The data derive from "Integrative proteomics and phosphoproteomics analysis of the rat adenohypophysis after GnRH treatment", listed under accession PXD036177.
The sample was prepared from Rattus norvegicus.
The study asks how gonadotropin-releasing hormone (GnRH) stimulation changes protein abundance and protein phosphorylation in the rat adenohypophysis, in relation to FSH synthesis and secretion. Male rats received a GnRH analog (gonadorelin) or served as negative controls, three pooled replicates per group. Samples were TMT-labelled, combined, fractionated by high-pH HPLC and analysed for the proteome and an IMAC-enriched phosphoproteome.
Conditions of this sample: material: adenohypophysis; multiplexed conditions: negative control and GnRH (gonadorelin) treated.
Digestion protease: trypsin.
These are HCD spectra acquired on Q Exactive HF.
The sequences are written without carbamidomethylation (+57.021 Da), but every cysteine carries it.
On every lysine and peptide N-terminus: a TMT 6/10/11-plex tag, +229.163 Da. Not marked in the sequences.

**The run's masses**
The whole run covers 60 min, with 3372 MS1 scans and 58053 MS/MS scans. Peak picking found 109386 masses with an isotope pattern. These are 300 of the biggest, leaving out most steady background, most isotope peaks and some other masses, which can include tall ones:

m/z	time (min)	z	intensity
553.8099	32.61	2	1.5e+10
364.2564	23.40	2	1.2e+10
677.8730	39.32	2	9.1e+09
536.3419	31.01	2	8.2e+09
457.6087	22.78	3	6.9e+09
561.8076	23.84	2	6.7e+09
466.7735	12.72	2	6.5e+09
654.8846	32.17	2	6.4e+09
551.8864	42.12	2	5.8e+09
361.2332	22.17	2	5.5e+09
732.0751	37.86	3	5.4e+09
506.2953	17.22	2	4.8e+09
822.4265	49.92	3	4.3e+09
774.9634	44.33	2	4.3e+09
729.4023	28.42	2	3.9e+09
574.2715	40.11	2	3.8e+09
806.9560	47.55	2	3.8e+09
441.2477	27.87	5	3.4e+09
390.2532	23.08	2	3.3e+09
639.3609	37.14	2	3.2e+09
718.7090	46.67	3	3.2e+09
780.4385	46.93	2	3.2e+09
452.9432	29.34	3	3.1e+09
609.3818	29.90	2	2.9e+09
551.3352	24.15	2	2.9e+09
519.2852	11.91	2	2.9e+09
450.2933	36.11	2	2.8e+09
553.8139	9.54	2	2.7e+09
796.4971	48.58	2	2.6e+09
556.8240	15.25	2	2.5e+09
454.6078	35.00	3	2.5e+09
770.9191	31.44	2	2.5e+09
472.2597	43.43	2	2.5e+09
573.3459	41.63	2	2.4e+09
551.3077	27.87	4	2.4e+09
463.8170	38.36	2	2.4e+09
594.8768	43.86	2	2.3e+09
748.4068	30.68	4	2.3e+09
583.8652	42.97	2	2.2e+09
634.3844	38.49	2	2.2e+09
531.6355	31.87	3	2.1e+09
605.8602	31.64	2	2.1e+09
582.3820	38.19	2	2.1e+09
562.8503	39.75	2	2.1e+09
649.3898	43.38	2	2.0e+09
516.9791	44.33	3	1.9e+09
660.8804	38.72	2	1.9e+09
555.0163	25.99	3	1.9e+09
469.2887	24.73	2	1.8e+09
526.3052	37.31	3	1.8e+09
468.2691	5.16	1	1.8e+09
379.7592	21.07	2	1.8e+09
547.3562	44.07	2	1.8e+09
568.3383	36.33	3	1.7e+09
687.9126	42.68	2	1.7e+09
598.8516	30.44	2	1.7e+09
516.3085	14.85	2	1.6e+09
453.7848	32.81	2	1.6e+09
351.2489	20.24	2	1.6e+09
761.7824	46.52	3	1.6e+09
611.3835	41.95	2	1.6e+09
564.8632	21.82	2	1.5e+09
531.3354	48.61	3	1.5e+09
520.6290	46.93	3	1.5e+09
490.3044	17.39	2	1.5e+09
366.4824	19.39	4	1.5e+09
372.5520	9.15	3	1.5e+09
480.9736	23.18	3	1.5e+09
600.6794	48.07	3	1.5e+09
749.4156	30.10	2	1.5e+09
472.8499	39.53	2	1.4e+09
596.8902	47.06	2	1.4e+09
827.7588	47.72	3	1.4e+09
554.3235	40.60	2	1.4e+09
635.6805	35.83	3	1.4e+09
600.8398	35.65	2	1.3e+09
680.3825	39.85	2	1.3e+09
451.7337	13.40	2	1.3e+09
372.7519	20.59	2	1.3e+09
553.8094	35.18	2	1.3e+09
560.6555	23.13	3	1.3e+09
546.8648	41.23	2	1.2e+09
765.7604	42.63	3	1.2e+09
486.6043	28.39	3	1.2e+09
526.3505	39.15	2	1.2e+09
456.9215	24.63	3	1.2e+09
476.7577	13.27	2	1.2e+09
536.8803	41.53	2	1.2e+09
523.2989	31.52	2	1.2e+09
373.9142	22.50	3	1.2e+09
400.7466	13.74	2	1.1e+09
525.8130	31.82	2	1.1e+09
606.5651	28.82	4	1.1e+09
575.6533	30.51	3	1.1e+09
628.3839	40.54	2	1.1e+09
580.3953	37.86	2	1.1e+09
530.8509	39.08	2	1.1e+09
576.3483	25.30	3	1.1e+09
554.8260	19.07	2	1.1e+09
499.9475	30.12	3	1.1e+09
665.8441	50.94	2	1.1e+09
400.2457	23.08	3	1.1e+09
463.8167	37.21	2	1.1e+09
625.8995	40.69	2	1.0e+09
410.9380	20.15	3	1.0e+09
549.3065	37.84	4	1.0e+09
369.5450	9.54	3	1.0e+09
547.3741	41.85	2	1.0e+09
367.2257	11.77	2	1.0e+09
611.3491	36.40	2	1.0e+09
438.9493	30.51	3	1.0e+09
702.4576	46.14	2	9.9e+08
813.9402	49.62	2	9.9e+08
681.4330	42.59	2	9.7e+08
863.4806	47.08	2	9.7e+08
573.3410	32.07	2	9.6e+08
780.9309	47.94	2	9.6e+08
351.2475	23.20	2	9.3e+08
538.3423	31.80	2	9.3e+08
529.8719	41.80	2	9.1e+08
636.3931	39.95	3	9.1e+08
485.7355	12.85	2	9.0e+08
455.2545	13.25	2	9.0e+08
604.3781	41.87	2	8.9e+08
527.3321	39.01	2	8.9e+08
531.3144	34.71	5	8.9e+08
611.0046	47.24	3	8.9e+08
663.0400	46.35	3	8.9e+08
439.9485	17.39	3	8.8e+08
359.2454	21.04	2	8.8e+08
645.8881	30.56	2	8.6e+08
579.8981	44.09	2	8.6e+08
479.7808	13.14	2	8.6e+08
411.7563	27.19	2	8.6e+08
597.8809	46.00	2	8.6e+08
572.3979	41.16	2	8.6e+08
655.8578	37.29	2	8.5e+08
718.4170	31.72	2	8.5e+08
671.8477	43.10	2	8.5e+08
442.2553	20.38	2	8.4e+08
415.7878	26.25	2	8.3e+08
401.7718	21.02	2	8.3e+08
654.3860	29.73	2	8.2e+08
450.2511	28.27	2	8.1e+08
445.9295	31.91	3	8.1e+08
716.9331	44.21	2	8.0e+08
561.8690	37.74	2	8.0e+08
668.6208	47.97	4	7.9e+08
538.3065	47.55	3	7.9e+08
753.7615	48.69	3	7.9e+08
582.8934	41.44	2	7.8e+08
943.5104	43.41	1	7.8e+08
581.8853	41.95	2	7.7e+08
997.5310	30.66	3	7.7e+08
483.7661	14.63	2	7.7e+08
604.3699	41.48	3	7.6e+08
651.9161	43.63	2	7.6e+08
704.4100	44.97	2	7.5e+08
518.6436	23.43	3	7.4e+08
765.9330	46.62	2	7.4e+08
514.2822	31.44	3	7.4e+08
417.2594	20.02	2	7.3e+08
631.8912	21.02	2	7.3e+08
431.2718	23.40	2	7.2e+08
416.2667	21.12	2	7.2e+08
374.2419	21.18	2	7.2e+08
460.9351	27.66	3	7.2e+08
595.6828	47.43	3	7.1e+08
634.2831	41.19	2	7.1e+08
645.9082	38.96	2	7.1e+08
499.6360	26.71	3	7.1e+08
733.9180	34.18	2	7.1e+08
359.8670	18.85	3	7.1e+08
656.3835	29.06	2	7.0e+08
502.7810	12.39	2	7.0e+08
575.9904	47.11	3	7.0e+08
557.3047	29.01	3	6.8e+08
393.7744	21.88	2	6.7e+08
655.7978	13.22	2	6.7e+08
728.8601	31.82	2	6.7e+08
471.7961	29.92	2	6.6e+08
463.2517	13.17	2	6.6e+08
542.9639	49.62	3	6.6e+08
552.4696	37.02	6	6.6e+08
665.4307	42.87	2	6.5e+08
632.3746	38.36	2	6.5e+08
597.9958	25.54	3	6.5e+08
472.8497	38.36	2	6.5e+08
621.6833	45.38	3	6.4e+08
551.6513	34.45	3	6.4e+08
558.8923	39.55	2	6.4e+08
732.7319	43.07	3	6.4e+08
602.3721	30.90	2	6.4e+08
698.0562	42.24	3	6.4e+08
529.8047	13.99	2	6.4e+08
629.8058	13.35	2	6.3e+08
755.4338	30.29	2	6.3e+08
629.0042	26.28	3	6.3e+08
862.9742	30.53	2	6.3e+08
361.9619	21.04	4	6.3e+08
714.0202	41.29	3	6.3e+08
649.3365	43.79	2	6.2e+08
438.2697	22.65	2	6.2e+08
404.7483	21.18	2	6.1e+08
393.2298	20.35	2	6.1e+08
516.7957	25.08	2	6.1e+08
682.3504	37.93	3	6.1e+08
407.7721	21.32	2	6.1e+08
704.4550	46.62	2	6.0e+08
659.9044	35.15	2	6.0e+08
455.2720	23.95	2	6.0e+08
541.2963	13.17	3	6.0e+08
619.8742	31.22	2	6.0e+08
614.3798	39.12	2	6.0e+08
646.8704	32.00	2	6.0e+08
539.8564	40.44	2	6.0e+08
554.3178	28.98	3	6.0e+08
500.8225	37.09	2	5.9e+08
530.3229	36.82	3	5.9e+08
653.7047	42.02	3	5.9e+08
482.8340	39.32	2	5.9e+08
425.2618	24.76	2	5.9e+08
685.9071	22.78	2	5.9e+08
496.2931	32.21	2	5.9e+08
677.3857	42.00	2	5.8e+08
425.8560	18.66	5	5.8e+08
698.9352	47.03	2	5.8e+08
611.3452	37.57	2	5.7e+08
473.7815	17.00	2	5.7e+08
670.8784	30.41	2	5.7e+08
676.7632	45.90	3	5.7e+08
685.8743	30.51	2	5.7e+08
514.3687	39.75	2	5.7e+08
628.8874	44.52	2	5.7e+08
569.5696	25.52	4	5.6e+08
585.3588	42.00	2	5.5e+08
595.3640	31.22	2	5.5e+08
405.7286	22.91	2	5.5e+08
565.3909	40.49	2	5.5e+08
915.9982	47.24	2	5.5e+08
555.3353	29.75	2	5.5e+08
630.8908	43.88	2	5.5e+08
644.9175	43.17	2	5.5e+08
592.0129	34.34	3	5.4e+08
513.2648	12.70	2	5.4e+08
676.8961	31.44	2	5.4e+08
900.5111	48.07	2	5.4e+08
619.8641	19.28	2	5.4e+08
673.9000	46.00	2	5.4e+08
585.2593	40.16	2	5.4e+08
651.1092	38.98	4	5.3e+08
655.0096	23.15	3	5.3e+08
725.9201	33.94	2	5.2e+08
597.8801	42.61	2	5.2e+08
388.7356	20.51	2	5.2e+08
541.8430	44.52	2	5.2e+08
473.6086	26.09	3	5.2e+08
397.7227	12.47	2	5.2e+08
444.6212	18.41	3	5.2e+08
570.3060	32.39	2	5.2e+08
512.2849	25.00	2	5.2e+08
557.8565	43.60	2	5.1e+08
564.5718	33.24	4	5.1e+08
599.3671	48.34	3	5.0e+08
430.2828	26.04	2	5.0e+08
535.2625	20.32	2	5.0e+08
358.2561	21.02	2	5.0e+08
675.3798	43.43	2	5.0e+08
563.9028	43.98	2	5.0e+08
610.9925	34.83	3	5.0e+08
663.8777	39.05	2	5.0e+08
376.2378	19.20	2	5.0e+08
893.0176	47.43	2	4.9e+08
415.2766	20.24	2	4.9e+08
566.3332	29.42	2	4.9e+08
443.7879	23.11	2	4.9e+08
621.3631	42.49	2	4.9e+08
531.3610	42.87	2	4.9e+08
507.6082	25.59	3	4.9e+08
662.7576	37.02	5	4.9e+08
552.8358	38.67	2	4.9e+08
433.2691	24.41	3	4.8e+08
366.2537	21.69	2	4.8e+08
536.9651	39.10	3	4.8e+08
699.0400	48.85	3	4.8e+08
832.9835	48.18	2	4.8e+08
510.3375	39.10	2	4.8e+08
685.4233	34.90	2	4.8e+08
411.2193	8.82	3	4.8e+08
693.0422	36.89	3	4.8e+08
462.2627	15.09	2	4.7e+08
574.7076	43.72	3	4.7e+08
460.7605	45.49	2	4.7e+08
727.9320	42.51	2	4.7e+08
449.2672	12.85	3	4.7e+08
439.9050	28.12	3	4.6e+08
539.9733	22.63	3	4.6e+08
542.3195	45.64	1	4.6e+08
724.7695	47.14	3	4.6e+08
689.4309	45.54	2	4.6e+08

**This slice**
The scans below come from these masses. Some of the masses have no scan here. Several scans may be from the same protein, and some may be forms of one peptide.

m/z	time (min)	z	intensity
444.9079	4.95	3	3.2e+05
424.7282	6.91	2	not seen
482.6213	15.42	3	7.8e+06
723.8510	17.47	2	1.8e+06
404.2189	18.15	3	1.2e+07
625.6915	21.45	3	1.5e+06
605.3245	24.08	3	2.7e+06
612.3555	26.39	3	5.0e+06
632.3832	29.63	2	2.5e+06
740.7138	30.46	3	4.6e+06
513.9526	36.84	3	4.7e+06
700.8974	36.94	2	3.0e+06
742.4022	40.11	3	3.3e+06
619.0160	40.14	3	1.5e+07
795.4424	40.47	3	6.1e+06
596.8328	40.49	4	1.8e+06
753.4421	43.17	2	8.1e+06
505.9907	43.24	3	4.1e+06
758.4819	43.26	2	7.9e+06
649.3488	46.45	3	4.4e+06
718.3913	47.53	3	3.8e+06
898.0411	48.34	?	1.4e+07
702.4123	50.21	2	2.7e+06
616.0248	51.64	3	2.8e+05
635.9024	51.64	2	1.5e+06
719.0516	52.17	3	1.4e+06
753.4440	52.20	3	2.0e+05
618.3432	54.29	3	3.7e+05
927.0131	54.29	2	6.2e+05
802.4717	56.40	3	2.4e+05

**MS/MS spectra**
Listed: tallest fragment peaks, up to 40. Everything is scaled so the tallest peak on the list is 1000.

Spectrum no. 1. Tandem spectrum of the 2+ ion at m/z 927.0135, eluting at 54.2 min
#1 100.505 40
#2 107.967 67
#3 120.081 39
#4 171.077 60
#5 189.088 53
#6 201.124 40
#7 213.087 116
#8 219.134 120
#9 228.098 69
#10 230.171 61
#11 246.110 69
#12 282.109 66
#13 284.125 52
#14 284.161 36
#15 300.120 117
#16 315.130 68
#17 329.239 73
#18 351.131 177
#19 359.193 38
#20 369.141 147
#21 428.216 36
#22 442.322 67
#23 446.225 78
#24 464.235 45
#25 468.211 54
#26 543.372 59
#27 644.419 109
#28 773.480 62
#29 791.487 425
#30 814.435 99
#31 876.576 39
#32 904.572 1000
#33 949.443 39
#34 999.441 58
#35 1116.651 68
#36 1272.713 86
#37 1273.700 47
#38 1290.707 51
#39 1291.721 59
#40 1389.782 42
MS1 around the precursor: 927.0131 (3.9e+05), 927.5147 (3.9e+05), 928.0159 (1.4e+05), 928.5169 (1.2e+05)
Assigned peaks: y2 = 219.134; y5 = 464.235; y10 = 949.443; b1 = 329.239; b2 = 442.322; b3 = 543.372; b4 = 644.419; b5 = 791.487; b6 = 904.572; b8 = 1116.651; b10 = 1290.707; b11 = 1389.782; y2-H2O = 201.124; y4-H2O = 359.193; y5-H2O = 446.225; b5-H2O = 773.480; b10-H2O = 1272.713; a6 = 876.576; internal TS-H2O = 171.077; internal TS = 189.088; internal PD = 213.087; internal SGT-H2O = 228.098; internal SGT = 246.110; internal PDS-H2O = 282.109; internal PDS = 300.120; imm F = 120.081; whole tag = 230.171; b10 iso1 = 1291.721
Top hit: VLTTFLPDSSVSGTSL (99%)

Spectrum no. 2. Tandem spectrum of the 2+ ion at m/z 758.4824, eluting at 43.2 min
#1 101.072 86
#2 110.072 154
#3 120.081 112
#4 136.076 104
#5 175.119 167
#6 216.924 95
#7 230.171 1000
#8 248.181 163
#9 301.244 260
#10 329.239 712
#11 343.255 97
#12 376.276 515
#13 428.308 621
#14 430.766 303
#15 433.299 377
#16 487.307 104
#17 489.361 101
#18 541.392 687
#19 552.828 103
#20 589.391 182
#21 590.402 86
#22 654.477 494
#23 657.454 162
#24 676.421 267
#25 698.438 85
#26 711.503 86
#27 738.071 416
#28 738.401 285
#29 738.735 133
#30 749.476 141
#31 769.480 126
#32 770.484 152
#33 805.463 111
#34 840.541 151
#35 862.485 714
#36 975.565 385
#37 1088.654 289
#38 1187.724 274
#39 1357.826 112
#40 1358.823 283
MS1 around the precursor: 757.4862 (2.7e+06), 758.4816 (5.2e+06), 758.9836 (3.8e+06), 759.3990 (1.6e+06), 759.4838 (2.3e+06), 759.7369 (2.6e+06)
Assigned peaks: y1 = 376.276; y2 = 433.299; y4 = 589.391; y5 = 676.421; y6 = 805.463; y7 = 862.485; y8 = 975.565; y9 = 1088.654; y10 = 1187.724; b1 = 329.239; b2 = 428.308; b3 = 541.392; b4 = 654.477; b5 = 711.503; b6 = 840.541; a1 = 301.244; precursor-H2O^2 = 749.476; whole tag = 230.171
Top hit: VVLIGESGVGK (99%)

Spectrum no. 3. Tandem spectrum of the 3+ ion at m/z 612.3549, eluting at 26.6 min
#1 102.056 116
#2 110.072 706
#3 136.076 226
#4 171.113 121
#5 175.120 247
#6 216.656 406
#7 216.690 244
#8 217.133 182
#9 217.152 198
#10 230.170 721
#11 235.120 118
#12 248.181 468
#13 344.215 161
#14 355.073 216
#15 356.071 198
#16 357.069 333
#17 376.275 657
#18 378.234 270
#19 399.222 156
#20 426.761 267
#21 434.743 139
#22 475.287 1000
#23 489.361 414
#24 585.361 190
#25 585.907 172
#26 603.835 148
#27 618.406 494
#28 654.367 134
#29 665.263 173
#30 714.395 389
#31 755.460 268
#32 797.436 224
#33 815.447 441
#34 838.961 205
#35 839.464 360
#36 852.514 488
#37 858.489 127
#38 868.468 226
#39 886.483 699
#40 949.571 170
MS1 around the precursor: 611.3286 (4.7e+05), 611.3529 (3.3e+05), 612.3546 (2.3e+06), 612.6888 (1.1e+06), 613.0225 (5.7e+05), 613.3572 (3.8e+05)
Assigned peaks: y1 = 376.275; y2 = 489.361; y3 = 618.406; y4 = 755.460; y4^2 = 378.234; y5 = 852.514; y5^2 = 426.761; y6 = 949.571; y6^2 = 475.287; b1 = 344.215; b3 = 585.361; b4 = 714.395; b5 = 815.447; b6 = 886.483; b5-H2O = 797.436; b6-H2O = 868.468; a6 = 858.489; internal PH = 235.120; imm E = 102.056; imm H = 110.072; whole tag = 230.170
Top hit: NQLETAPPHELK (99%)

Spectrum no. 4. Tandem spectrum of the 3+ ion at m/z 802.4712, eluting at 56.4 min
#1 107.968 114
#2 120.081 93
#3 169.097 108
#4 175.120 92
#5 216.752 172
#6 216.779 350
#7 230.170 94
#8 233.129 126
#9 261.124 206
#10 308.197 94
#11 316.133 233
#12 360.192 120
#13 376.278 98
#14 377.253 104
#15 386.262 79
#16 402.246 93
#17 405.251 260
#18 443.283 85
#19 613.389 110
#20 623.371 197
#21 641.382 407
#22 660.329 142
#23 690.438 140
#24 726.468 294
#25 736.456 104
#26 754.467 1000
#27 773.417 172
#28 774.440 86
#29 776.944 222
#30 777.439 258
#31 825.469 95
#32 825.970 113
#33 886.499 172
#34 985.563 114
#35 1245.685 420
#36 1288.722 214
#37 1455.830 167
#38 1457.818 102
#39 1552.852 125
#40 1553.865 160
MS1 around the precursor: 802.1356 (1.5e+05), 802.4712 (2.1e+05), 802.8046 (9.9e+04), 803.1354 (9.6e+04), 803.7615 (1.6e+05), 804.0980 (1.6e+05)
Assigned peaks: nothing assigned
Top hit: no peptide assigned

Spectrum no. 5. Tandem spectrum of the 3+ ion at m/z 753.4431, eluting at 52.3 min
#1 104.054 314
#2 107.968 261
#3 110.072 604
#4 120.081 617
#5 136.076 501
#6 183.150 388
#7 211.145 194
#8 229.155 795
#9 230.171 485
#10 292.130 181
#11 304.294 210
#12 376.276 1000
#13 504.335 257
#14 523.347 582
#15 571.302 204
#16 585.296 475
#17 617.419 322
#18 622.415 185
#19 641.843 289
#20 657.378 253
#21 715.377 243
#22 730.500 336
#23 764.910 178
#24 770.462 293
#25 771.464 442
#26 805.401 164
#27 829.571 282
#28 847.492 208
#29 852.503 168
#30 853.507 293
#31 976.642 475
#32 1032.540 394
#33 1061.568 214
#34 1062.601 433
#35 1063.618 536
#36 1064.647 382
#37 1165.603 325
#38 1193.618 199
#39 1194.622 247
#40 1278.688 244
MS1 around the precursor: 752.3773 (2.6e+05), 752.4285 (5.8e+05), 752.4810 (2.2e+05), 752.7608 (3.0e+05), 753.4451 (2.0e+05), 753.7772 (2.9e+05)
Assigned peaks: y1 = 376.276; y2 = 504.335; y3 = 617.419; y4 = 730.500; y5 = 829.571; y6 = 976.642; b5 = 805.401; b7 = 1032.540; b8^2 = 585.296; b9^2 = 641.843; b10^2 = 715.377; b11^2 = 764.910; imm H = 110.072; imm F = 120.081; whole tag = 230.171
Top hit: FNADQLNHLFVLIQK (99%)

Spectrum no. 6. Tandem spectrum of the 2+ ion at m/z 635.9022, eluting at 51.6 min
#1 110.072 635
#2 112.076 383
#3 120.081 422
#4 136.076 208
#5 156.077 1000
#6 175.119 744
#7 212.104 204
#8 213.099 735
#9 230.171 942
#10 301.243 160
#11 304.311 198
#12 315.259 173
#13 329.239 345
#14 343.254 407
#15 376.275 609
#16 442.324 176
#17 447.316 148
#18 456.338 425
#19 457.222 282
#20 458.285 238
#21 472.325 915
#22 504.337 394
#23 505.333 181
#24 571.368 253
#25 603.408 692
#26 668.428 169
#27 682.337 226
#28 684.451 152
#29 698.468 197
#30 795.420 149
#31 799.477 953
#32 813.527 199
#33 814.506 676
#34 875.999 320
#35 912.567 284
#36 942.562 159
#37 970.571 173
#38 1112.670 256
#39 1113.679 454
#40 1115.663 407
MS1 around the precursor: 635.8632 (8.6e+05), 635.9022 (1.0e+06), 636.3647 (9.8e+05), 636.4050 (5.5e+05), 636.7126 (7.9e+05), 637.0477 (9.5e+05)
Assigned peaks: y1 = 175.119; y4 = 472.325; y7 = 813.527; y8 = 942.562; b1 = 329.239; b2 = 458.285; b3 = 571.368; b4 = 684.451; b5 = 799.477; b6 = 912.567; a1 = 301.243; whole tag = 230.171
Top hit: VELIDLLAR (99%)

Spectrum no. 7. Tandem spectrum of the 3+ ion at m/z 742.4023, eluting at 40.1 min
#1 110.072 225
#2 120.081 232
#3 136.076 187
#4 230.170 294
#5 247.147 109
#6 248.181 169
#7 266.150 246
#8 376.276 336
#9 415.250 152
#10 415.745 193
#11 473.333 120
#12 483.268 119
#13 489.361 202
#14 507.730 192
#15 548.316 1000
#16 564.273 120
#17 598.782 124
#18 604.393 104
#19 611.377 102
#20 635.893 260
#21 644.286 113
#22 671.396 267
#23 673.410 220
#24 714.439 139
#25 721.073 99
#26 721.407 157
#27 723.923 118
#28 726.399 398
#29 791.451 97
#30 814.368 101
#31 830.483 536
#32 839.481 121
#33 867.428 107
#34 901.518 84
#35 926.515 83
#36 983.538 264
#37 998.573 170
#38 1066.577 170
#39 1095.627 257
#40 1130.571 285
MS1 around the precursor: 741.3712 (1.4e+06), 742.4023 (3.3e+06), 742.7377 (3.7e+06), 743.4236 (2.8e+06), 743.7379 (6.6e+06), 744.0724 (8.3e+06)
Assigned peaks: y1 = 376.276; y2 = 489.361; y3 = 604.393; y5 = 830.483; y5^2 = 415.745; y6 = 901.518; y7 = 998.573; y8 = 1095.627; y8^2 = 548.316; b2 = 415.250; b4 = 611.377; b5 = 726.399; b6 = 839.481; b7 = 926.515; b8 = 983.538; b9 = 1130.571; b9-CH4SO = 1066.577; precursor-CH4SO^3 = 721.073; internal PPA = 266.150; whole tag = 230.170; precursor-CH4SO^3 iso1 = 721.407
Top hit: GQPVDLSGM(+15.99)PPAPEDLK (99%)

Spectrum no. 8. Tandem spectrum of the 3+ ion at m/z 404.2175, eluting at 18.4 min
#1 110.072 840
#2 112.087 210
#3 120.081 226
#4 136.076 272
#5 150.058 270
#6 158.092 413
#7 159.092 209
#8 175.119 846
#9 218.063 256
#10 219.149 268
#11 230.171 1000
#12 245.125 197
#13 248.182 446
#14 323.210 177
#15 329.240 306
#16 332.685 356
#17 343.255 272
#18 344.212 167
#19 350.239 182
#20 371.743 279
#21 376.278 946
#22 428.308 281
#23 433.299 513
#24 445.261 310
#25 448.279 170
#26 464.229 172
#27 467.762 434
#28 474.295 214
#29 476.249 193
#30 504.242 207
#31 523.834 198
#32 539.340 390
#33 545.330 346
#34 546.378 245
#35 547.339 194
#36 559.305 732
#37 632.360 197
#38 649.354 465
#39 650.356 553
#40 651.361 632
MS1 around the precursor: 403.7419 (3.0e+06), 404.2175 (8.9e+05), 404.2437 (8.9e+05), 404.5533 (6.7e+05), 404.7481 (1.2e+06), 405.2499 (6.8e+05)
Assigned peaks: nothing assigned
Top hit: none found

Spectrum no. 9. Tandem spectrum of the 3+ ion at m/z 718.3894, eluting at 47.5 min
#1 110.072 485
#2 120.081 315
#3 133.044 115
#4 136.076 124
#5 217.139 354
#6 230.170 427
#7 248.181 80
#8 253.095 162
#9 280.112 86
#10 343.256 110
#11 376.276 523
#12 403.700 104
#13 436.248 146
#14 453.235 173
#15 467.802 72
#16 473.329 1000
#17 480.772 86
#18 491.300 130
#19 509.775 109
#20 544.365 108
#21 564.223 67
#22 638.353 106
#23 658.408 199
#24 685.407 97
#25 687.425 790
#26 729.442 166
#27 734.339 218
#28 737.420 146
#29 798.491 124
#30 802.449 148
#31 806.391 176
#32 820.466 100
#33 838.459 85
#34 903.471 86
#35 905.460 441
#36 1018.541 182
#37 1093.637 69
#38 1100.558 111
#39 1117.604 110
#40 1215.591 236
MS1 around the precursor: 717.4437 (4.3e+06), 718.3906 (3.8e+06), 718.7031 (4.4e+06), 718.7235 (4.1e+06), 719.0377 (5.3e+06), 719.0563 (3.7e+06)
Assigned peaks: y1 = 376.276; y2 = 473.329; y3 = 544.365; y4 = 658.408; y5 = 729.442; b5 = 806.391; b6 = 905.460; b7 = 1018.541; b8 = 1117.604; imm F = 120.081; imm C(cam) = 133.044; whole tag = 230.170
Top hit: DNM(+15.99)SIVLVCFANAPK (99%)

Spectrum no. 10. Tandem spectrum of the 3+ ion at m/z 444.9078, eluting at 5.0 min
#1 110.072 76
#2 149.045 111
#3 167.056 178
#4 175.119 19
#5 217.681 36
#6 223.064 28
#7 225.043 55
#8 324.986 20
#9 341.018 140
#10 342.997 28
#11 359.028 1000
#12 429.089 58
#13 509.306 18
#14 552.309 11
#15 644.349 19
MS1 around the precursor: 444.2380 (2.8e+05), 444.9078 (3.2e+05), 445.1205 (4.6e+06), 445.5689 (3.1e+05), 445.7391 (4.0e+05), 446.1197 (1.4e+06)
Assigned peaks: y1 = 175.119; y7 = 644.349; b3 = 552.309; imm H = 110.072
Top hit: HNAHGAGNGLR (90%)

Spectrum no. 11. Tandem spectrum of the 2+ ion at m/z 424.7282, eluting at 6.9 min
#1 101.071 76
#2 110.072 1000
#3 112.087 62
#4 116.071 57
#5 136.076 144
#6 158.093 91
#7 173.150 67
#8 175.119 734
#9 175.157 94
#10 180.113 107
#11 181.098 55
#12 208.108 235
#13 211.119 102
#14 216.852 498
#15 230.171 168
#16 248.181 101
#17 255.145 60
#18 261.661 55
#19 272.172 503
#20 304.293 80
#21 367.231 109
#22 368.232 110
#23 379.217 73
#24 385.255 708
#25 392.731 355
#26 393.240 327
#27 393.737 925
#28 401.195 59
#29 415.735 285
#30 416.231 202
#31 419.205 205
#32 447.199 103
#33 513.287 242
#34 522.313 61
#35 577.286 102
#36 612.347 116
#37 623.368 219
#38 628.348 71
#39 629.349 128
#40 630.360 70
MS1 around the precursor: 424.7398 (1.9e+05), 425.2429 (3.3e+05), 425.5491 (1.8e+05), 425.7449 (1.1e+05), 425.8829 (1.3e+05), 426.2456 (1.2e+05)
Assigned peaks: nothing assigned
Top hit: unassigned

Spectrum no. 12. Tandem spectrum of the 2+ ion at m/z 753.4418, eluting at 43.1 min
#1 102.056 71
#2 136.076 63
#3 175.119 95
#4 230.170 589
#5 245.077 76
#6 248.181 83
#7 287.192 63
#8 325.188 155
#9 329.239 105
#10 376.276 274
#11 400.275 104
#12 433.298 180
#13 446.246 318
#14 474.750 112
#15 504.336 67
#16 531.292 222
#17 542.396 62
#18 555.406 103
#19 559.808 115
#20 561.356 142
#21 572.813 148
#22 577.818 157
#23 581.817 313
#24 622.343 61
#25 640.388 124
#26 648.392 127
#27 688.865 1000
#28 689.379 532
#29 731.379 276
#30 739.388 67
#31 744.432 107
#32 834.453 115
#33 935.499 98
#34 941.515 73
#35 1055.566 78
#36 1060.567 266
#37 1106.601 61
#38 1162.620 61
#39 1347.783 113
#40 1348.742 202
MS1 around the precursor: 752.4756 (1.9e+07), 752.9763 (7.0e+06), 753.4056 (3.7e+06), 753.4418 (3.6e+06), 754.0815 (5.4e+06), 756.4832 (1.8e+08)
Assigned peaks: y1 = 376.276; y8 = 1106.601; b1 = 287.192; b2 = 400.275; imm E = 102.056; whole tag = 230.170
Top hit: GLLSSGEWAK (90%)

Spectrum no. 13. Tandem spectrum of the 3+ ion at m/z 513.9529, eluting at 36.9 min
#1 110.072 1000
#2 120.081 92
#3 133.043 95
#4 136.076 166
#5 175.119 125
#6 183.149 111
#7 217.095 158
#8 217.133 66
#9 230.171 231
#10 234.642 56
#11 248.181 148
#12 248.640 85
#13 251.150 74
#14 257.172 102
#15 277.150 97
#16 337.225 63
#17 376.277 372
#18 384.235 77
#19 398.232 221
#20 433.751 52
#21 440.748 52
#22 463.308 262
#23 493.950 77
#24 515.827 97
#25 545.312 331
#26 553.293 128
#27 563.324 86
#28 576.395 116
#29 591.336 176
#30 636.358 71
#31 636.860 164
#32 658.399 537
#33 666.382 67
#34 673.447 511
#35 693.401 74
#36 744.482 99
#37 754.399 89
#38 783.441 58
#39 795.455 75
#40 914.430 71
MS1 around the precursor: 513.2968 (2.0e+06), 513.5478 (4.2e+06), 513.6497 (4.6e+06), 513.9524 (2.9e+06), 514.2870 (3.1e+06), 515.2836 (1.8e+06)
Assigned peaks: y1 = 376.277; y2^2 = 257.172; b3 = 591.336; b4 = 754.399; b5 = 914.430; imm H = 110.072; imm F = 120.081; imm C(cam) = 133.043; imm Y = 136.076; whole tag = 230.171
Top hit: FVDYCLHK (99%)

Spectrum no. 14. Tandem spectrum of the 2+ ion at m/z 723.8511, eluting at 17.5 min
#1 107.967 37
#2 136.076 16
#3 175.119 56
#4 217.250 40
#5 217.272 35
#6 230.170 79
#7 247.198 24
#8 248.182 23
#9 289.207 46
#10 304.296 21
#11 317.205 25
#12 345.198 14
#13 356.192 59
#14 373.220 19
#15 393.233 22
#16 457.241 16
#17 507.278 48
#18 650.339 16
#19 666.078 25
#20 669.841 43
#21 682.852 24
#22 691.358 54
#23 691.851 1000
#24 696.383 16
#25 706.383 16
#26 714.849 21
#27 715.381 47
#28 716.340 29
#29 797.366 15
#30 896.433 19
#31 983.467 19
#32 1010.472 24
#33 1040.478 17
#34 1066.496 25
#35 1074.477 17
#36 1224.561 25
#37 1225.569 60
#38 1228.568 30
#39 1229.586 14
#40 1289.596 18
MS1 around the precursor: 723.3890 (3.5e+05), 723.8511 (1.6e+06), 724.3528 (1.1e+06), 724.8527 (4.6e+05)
Assigned peaks: y1 = 175.119; y3 = 373.220; y6 = 797.366; y7 = 896.433; y8 = 983.467; b1 = 317.205; b4 = 650.339; b7 = 1074.477; y3-NH3 = 356.192; y4-NH3 = 457.241; y9-CH4SO = 1066.496; a1 = 289.207; precursor-CH4SO^2 = 691.851; precursor-H2O^2 = 714.849; imm Y = 136.076; whole tag = 230.170
Top hit: SM(+15.99)SVYCTPTR (99%)

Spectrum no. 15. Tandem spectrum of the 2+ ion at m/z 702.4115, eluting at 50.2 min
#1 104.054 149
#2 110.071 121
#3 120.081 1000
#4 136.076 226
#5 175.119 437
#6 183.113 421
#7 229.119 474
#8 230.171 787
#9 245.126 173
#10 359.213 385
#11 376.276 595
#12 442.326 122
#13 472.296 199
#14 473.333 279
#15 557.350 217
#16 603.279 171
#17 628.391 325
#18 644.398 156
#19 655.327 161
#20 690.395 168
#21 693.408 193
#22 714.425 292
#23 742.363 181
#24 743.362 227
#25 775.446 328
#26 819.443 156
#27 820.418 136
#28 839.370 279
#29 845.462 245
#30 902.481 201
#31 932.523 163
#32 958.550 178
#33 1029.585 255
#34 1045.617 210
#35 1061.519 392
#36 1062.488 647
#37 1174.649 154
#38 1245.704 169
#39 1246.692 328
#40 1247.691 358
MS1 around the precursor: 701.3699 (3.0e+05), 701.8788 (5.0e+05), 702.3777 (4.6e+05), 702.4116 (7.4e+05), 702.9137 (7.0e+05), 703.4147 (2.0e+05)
Assigned peaks: y1 = 175.119; y6 = 690.395; y7 = 819.443; y8 = 932.523; y9 = 1045.617; b1 = 359.213; b2 = 472.296; b4 = 714.425; b5 = 845.462; b6 = 958.550; b7 = 1029.585; y2-NH3 = 245.126; precursor-H2O^2 = 693.408; imm M = 104.054; whole tag = 230.171
Top hit: ELIEMLAISR (99%)

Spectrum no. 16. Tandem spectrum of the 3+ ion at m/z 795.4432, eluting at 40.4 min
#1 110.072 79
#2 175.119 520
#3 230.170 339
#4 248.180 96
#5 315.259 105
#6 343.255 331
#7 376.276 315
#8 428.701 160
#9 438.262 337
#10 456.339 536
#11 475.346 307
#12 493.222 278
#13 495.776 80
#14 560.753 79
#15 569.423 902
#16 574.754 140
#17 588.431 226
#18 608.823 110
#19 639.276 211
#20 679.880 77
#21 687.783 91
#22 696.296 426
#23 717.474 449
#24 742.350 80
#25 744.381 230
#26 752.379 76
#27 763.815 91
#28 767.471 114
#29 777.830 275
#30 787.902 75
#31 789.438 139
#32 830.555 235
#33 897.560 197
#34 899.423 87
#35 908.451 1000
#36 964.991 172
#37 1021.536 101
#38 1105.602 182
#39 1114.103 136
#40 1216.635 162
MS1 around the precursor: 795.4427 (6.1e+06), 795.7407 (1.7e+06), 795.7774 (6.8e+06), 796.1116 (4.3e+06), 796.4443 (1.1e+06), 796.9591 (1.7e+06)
Assigned peaks: y1 = 175.119; y5^2 = 438.262; y6^2 = 495.776; y8 = 1216.635; y8^2 = 608.823; y11^2 = 744.381; y12^2 = 787.902; y15^2 = 908.451; y16^2 = 964.991; y17^2 = 1021.536; b1 = 343.255; b2 = 456.339; b3 = 569.423; b7 = 897.560; b17^2 = 1105.602; a1 = 315.259; precursor-H2O^3 = 789.438; whole tag = 230.170
Top hit: LLLPGSSPSSPEDEVKDR (99%)
Apparently also in the isolation window: TNCHNEYENYIEIVK, charge 3, m/z 795.41; its peaks: y1 = 376.276; y2 = 475.346; y3 = 588.431; y4 = 717.474; b4 = 742.350; y5 = 830.555

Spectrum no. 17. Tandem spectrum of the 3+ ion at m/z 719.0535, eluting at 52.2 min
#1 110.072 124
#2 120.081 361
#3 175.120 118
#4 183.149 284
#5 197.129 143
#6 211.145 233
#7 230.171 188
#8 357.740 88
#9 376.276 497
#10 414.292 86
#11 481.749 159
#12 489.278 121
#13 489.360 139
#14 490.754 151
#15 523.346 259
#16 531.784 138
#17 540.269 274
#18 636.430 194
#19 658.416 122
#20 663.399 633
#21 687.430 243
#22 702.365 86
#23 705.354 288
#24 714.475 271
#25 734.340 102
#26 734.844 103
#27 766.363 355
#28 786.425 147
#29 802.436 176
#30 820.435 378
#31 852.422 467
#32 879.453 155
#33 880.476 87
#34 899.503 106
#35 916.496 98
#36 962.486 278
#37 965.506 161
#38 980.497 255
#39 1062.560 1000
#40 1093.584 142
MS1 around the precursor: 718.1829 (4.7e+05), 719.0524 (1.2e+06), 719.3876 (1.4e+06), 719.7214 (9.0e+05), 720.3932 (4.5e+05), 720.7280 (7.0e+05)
Assigned peaks: y1 = 175.120; y4 = 489.278; y6 = 705.354; y7 = 852.422; y8 = 965.506; y9 = 1062.560; y9^2 = 531.784; b2 = 540.269; b4 = 766.363; b5 = 879.453; b6 = 980.497; b7 = 1093.584; b4-CH4SO = 702.365; b6-CH4SO = 916.496; b6-H2O = 962.486; internal LP-CO = 183.149; internal LP = 211.145; imm F = 120.081; whole tag = 230.171
Top hit: M(+15.99)YPELTLPLFSEVSQR (99%)

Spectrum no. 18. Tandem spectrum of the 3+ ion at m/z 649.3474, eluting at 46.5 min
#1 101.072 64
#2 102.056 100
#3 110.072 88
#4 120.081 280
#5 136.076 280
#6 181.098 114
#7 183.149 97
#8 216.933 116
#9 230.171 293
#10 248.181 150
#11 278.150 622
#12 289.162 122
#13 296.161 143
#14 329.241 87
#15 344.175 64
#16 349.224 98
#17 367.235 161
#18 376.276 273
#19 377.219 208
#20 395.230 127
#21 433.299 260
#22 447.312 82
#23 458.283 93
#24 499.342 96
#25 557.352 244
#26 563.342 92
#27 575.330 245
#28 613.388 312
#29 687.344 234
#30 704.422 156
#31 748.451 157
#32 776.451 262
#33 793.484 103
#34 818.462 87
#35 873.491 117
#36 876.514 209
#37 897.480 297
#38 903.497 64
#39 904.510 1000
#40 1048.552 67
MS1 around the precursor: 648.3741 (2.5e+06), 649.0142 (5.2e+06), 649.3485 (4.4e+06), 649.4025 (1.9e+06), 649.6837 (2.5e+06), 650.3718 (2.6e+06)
Assigned peaks: y2 = 289.162; y6 = 687.344; y6^2 = 344.175; y8 = 897.480; b2 = 458.283; b3 = 557.352; b4 = 704.422; b5 = 818.462; b7 = 1048.552; internal PLPS = 395.230; imm E = 102.056; imm F = 120.081; whole tag = 230.171
Top hit: DLVFNTEPLPSVDNR via the M+1 peak (99%)

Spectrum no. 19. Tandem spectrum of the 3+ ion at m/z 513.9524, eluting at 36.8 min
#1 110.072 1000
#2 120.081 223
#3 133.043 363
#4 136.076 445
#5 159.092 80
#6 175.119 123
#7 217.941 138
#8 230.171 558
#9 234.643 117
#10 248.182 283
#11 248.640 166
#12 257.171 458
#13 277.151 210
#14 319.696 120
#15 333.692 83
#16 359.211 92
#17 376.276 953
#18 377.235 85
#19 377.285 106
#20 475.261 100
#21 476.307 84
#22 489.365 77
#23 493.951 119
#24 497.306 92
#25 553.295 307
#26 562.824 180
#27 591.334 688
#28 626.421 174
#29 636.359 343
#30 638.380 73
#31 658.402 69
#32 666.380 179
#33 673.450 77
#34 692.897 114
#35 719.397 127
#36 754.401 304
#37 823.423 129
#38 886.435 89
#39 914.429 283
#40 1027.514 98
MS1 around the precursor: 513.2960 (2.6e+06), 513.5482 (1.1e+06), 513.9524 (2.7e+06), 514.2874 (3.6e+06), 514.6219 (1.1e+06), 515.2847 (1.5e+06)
Same precursor as scan 13 and at about the same time. Shared peaks include scan 13's b3, b4, b5, y1 and y2^2.
Assigned peaks: y1 = 376.276; y2^2 = 257.171; y3 = 626.421; y5^2 = 475.261; b1 = 377.235; b2 = 476.307; b3 = 591.334; b4 = 754.401; b5 = 914.429; b6 = 1027.514; a5 = 886.435; imm H = 110.072; imm F = 120.081; imm C(cam) = 133.043; imm Y = 136.076; whole tag = 230.171
Top hit: FVDYCLHK (99%)

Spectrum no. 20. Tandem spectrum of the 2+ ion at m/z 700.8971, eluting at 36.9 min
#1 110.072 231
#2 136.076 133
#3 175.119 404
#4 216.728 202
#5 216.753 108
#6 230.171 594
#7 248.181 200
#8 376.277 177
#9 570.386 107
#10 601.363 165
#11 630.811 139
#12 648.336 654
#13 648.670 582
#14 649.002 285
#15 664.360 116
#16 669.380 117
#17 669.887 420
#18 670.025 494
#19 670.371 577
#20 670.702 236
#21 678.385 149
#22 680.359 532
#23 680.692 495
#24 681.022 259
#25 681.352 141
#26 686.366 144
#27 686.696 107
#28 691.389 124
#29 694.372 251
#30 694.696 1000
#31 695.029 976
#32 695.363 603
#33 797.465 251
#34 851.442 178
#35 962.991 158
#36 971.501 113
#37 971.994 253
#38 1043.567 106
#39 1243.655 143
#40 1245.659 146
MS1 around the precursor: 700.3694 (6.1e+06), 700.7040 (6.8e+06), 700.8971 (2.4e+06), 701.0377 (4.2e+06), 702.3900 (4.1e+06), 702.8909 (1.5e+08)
Assigned peaks: y1 = 175.119; y8 = 1043.567; whole tag = 230.171
Top hit: QALIQWQER (40%); alternatively QTARPRESAR (15%)

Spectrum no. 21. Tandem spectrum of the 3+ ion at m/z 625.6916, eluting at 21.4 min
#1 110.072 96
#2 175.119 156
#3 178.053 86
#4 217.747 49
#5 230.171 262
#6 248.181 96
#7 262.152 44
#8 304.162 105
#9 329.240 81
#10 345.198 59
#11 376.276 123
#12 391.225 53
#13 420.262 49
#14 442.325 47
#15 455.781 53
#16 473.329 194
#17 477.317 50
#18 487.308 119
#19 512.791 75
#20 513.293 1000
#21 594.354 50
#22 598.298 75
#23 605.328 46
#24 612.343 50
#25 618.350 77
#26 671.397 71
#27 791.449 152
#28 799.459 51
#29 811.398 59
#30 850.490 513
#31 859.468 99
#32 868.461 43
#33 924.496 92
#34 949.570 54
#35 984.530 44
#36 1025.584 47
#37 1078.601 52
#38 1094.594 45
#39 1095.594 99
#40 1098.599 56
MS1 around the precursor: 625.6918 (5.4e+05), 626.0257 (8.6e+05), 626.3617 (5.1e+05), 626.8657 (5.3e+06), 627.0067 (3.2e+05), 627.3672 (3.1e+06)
Assigned peaks: y1 = 376.276; y5 = 850.490; b1 = 345.198; b3^2 = 420.262; b4^2 = 455.781; b5 = 1025.584; b5^2 = 513.293; imm H = 110.072; whole tag = 230.171
Top hit: DKHADPEFTK (99%)

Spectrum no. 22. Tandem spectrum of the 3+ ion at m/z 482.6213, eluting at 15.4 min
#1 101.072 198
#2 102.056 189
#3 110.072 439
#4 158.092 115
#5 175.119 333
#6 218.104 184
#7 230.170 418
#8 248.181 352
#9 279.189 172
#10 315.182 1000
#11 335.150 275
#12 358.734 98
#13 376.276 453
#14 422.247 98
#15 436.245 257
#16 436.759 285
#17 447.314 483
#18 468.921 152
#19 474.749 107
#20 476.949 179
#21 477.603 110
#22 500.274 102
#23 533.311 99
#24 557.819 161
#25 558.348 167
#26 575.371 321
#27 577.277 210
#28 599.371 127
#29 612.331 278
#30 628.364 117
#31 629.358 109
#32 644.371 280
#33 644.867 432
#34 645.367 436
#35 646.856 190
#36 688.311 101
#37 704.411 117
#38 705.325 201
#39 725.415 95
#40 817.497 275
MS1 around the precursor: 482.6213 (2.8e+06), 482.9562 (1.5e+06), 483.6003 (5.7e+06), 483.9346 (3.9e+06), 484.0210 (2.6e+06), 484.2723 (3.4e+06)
Assigned peaks: y1 = 376.276; y2 = 447.314; y3 = 575.371; y4 = 704.411; y5 = 817.497; b3 = 629.358; b3^2 = 315.182; b5^2 = 436.245; b6^2 = 500.274; y3-NH3 = 558.348; b3-NH3 = 612.331; b4-NH3 = 725.415; precursor-NH3^3 = 476.949; imm Q = 101.072; imm E = 102.056; whole tag = 230.170
Top hit: RQDLEQAK (99%)

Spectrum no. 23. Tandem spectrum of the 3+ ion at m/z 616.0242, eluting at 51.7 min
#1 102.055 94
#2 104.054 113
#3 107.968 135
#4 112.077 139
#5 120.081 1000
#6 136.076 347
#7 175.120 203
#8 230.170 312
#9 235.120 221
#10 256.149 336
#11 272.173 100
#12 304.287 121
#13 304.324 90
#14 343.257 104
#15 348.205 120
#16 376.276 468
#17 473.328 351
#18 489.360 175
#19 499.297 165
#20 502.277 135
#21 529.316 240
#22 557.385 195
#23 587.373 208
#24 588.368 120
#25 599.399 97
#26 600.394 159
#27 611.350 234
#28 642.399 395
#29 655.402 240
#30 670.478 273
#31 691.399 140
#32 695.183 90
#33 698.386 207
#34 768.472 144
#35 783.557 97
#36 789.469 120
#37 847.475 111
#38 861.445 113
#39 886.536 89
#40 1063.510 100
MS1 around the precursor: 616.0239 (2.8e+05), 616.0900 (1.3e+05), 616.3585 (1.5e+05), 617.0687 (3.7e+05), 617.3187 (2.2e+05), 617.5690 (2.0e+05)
Assigned peaks: y1 = 175.120; y5 = 611.350; y6 = 698.386; y7 = 861.445; y9 = 1063.510; b1 = 343.257; b3 = 557.385; b4 = 670.478; b5 = 783.557; imm E = 102.055; imm Y = 136.076; whole tag = 230.170
Top hit: LLTLLN(+0.98)SYSPPELR (90%)

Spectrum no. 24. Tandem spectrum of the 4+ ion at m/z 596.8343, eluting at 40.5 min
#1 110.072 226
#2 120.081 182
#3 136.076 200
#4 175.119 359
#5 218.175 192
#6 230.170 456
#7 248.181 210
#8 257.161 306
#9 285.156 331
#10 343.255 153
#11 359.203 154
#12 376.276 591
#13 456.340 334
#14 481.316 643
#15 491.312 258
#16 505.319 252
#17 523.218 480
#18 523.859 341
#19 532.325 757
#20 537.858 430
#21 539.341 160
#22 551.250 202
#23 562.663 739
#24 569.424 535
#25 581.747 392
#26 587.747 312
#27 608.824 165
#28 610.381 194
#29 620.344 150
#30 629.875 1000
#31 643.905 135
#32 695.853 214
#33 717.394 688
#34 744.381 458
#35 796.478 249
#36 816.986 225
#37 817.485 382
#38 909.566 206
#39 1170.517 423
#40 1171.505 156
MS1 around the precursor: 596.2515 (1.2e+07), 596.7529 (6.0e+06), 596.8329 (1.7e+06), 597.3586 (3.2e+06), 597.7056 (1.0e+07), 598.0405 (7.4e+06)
Same neutral mass as scan 16, at another charge and at about the same time. Recurring here: scan 16's b1, b2, b3, y1, y8^2 and y11^2.
Assigned peaks: y1 = 175.119; y8^2 = 608.824; y10^2 = 695.853; y11^2 = 744.381; b1 = 343.255; b2 = 456.340; b3 = 569.424; whole tag = 230.170
Top hit: LLLPGSSPSSPEDEVKDR (90%)

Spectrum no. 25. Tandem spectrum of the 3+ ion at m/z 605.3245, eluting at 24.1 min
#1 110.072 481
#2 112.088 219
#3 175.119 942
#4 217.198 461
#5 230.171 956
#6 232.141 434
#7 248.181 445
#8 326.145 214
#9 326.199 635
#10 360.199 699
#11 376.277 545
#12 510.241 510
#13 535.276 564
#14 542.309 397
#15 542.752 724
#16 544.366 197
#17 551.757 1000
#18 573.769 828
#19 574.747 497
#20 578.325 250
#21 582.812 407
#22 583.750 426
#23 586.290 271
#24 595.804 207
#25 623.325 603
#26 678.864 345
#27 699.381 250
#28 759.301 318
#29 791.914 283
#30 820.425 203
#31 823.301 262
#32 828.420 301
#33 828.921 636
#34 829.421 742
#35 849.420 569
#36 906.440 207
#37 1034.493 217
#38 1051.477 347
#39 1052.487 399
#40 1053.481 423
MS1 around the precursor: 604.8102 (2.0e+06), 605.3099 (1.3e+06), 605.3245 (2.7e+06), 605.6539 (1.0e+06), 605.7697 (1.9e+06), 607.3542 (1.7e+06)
Assigned peaks: y1 = 175.119; y2 = 232.141; b7^2 = 678.864; b9^2 = 791.914; b10^2 = 820.425; imm R-NH3 = 112.088; whole tag = 230.171
Top hit: EYFNSEKPEGR (90%)

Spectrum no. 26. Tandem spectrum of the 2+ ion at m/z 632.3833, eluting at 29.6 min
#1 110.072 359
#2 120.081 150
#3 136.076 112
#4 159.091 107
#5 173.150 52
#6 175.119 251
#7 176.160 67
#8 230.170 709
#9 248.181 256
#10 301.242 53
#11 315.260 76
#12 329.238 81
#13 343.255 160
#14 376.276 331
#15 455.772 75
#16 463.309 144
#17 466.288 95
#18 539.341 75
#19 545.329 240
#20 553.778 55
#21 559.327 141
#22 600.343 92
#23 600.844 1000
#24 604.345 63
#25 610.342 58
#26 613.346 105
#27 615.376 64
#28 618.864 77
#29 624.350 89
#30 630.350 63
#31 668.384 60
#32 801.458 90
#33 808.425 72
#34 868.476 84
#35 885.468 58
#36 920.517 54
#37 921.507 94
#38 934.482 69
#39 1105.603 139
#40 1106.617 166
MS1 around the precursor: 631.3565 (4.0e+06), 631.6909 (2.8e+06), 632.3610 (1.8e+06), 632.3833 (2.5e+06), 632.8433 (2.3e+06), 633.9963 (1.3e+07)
Assigned peaks: y1 = 376.276; y2 = 463.309; y6 = 921.507; b1 = 343.255; b3 = 559.327; b5 = 801.458; a1 = 315.260; whole tag = 230.170
Top hit: IESELSK (35%); alternatively LIETDSK (10%); alternatively LSELESK (10%)

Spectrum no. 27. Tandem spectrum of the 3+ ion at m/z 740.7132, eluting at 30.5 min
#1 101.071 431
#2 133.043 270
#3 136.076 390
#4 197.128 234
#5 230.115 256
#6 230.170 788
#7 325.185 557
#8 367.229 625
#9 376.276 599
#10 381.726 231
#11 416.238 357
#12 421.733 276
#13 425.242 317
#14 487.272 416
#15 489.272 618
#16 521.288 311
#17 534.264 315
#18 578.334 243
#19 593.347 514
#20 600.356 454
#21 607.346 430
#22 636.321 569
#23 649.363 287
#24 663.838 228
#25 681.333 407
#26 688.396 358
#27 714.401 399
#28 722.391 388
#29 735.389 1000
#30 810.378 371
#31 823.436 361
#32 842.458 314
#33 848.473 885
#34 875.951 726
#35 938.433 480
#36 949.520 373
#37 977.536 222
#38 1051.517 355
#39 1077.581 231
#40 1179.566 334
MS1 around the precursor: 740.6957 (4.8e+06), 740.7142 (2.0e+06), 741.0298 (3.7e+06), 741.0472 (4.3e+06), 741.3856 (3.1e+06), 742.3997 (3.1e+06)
Assigned peaks: y5 = 534.264; y6 = 681.333; y7 = 810.378; y8 = 938.433; y9 = 1051.517; b2 = 487.272; b3 = 600.356; b4 = 714.401; b5 = 842.458; imm Q = 101.071; whole tag = 230.170
Top hit: EQINQQAQLQEFGQSSR (99%)

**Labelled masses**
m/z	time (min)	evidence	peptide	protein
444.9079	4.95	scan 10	HNAHGAGNGLR	Ppm1b
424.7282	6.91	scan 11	not assigned	-
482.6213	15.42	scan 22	RQDLEQAK	Cc2d1b
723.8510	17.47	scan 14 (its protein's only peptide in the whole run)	SM(+15.99)SVYCTPTR	Atp2a3 (rests on one peptide)
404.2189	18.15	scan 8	not assigned	-
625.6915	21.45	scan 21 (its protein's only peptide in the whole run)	DKHADPEFTK	Itih2 (rests on one peptide)
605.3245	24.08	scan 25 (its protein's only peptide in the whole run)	EYFNSEKPEGR	Msantd2 (rests on one peptide)
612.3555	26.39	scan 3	NQLETAPPHELK	Usp24
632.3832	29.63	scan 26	IESELSK (only a guess)	-
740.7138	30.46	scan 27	EQINQQAQLQEFGQSSR	Usp34
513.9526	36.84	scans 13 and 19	FVDYCLHK	Taok3
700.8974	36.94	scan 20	QALIQWQER (only a guess)	Usp34, if the peptide is right
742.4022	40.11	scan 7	GQPVDLSGM(+15.99)PPAPEDLK	Cc2d1b
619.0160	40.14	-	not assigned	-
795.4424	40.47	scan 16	LLLPGSSPSSPEDEVKDR	Fry
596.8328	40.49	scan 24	LLLPGSSPSSPEDEVKDR	Fry
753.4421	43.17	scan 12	GLLSSGEWAK	Mlycd
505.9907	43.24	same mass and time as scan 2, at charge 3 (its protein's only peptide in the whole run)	VVLIGESGVGK	Rab25 (rests on one peptide)
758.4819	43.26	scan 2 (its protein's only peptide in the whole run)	VVLIGESGVGK	Rab25 (rests on one peptide)
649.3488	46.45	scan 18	DLVFNTEPLPSVDNR via the M+1 peak	Usp34
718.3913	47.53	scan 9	DNM(+15.99)SIVLVCFANAPK	Ppm1b
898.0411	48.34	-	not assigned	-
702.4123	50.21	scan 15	ELIEMLAISR	Med4
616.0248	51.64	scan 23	LLTLLN(+0.98)SYSPPELR	Usp34
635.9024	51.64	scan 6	VELIDLLAR	Fry
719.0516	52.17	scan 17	M(+15.99)YPELTLPLFSEVSQR	Fry
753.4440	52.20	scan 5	FNADQLNHLFVLIQK	Usp24
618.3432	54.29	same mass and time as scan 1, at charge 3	VLTTFLPDSSVSGTSL	Fry
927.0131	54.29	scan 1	VLTTFLPDSSVSGTSL	Fry
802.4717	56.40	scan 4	not assigned	-

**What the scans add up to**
- Scans 1, 6, 16, 17 and 24: 4 peptides of FRY microtubule binding protein (Fry, A0A096MKB4). These scans cover residues 668-676, 1373-1388, 1418-1435 and 3041-3056 of its 3056 residues.
- Scans 3 and 5: 2 peptides of ubiquitinyl hydrolase 1 (Usp24, A0A8I6A2B7). These scans cover residues 501-515 and 2456-2467 of its 2637 residues.
- Scans 7 and 22: 2 peptides of Coiled-coil and C2 domain-containing protein 1B (Cc2d1b, Q5FVK6). These scans cover residues 325-341 and 549-556 of its 850 residues.
- Scans 9 and 10: 2 peptides of Protein phosphatase 1B (Ppm1b, P35815). These scans cover residues 13-23 and 286-300 of its 390 residues.
- Scans 18, 23 and 27: 3 peptides of Ubiquitin carboxyl-terminal hydrolase 34 (Usp34, A0A8I5ZVK3). These scans cover residues 704-718, 1292-1308 and 3075-3088 of its 3583 residues. Scan 20 may belong here too.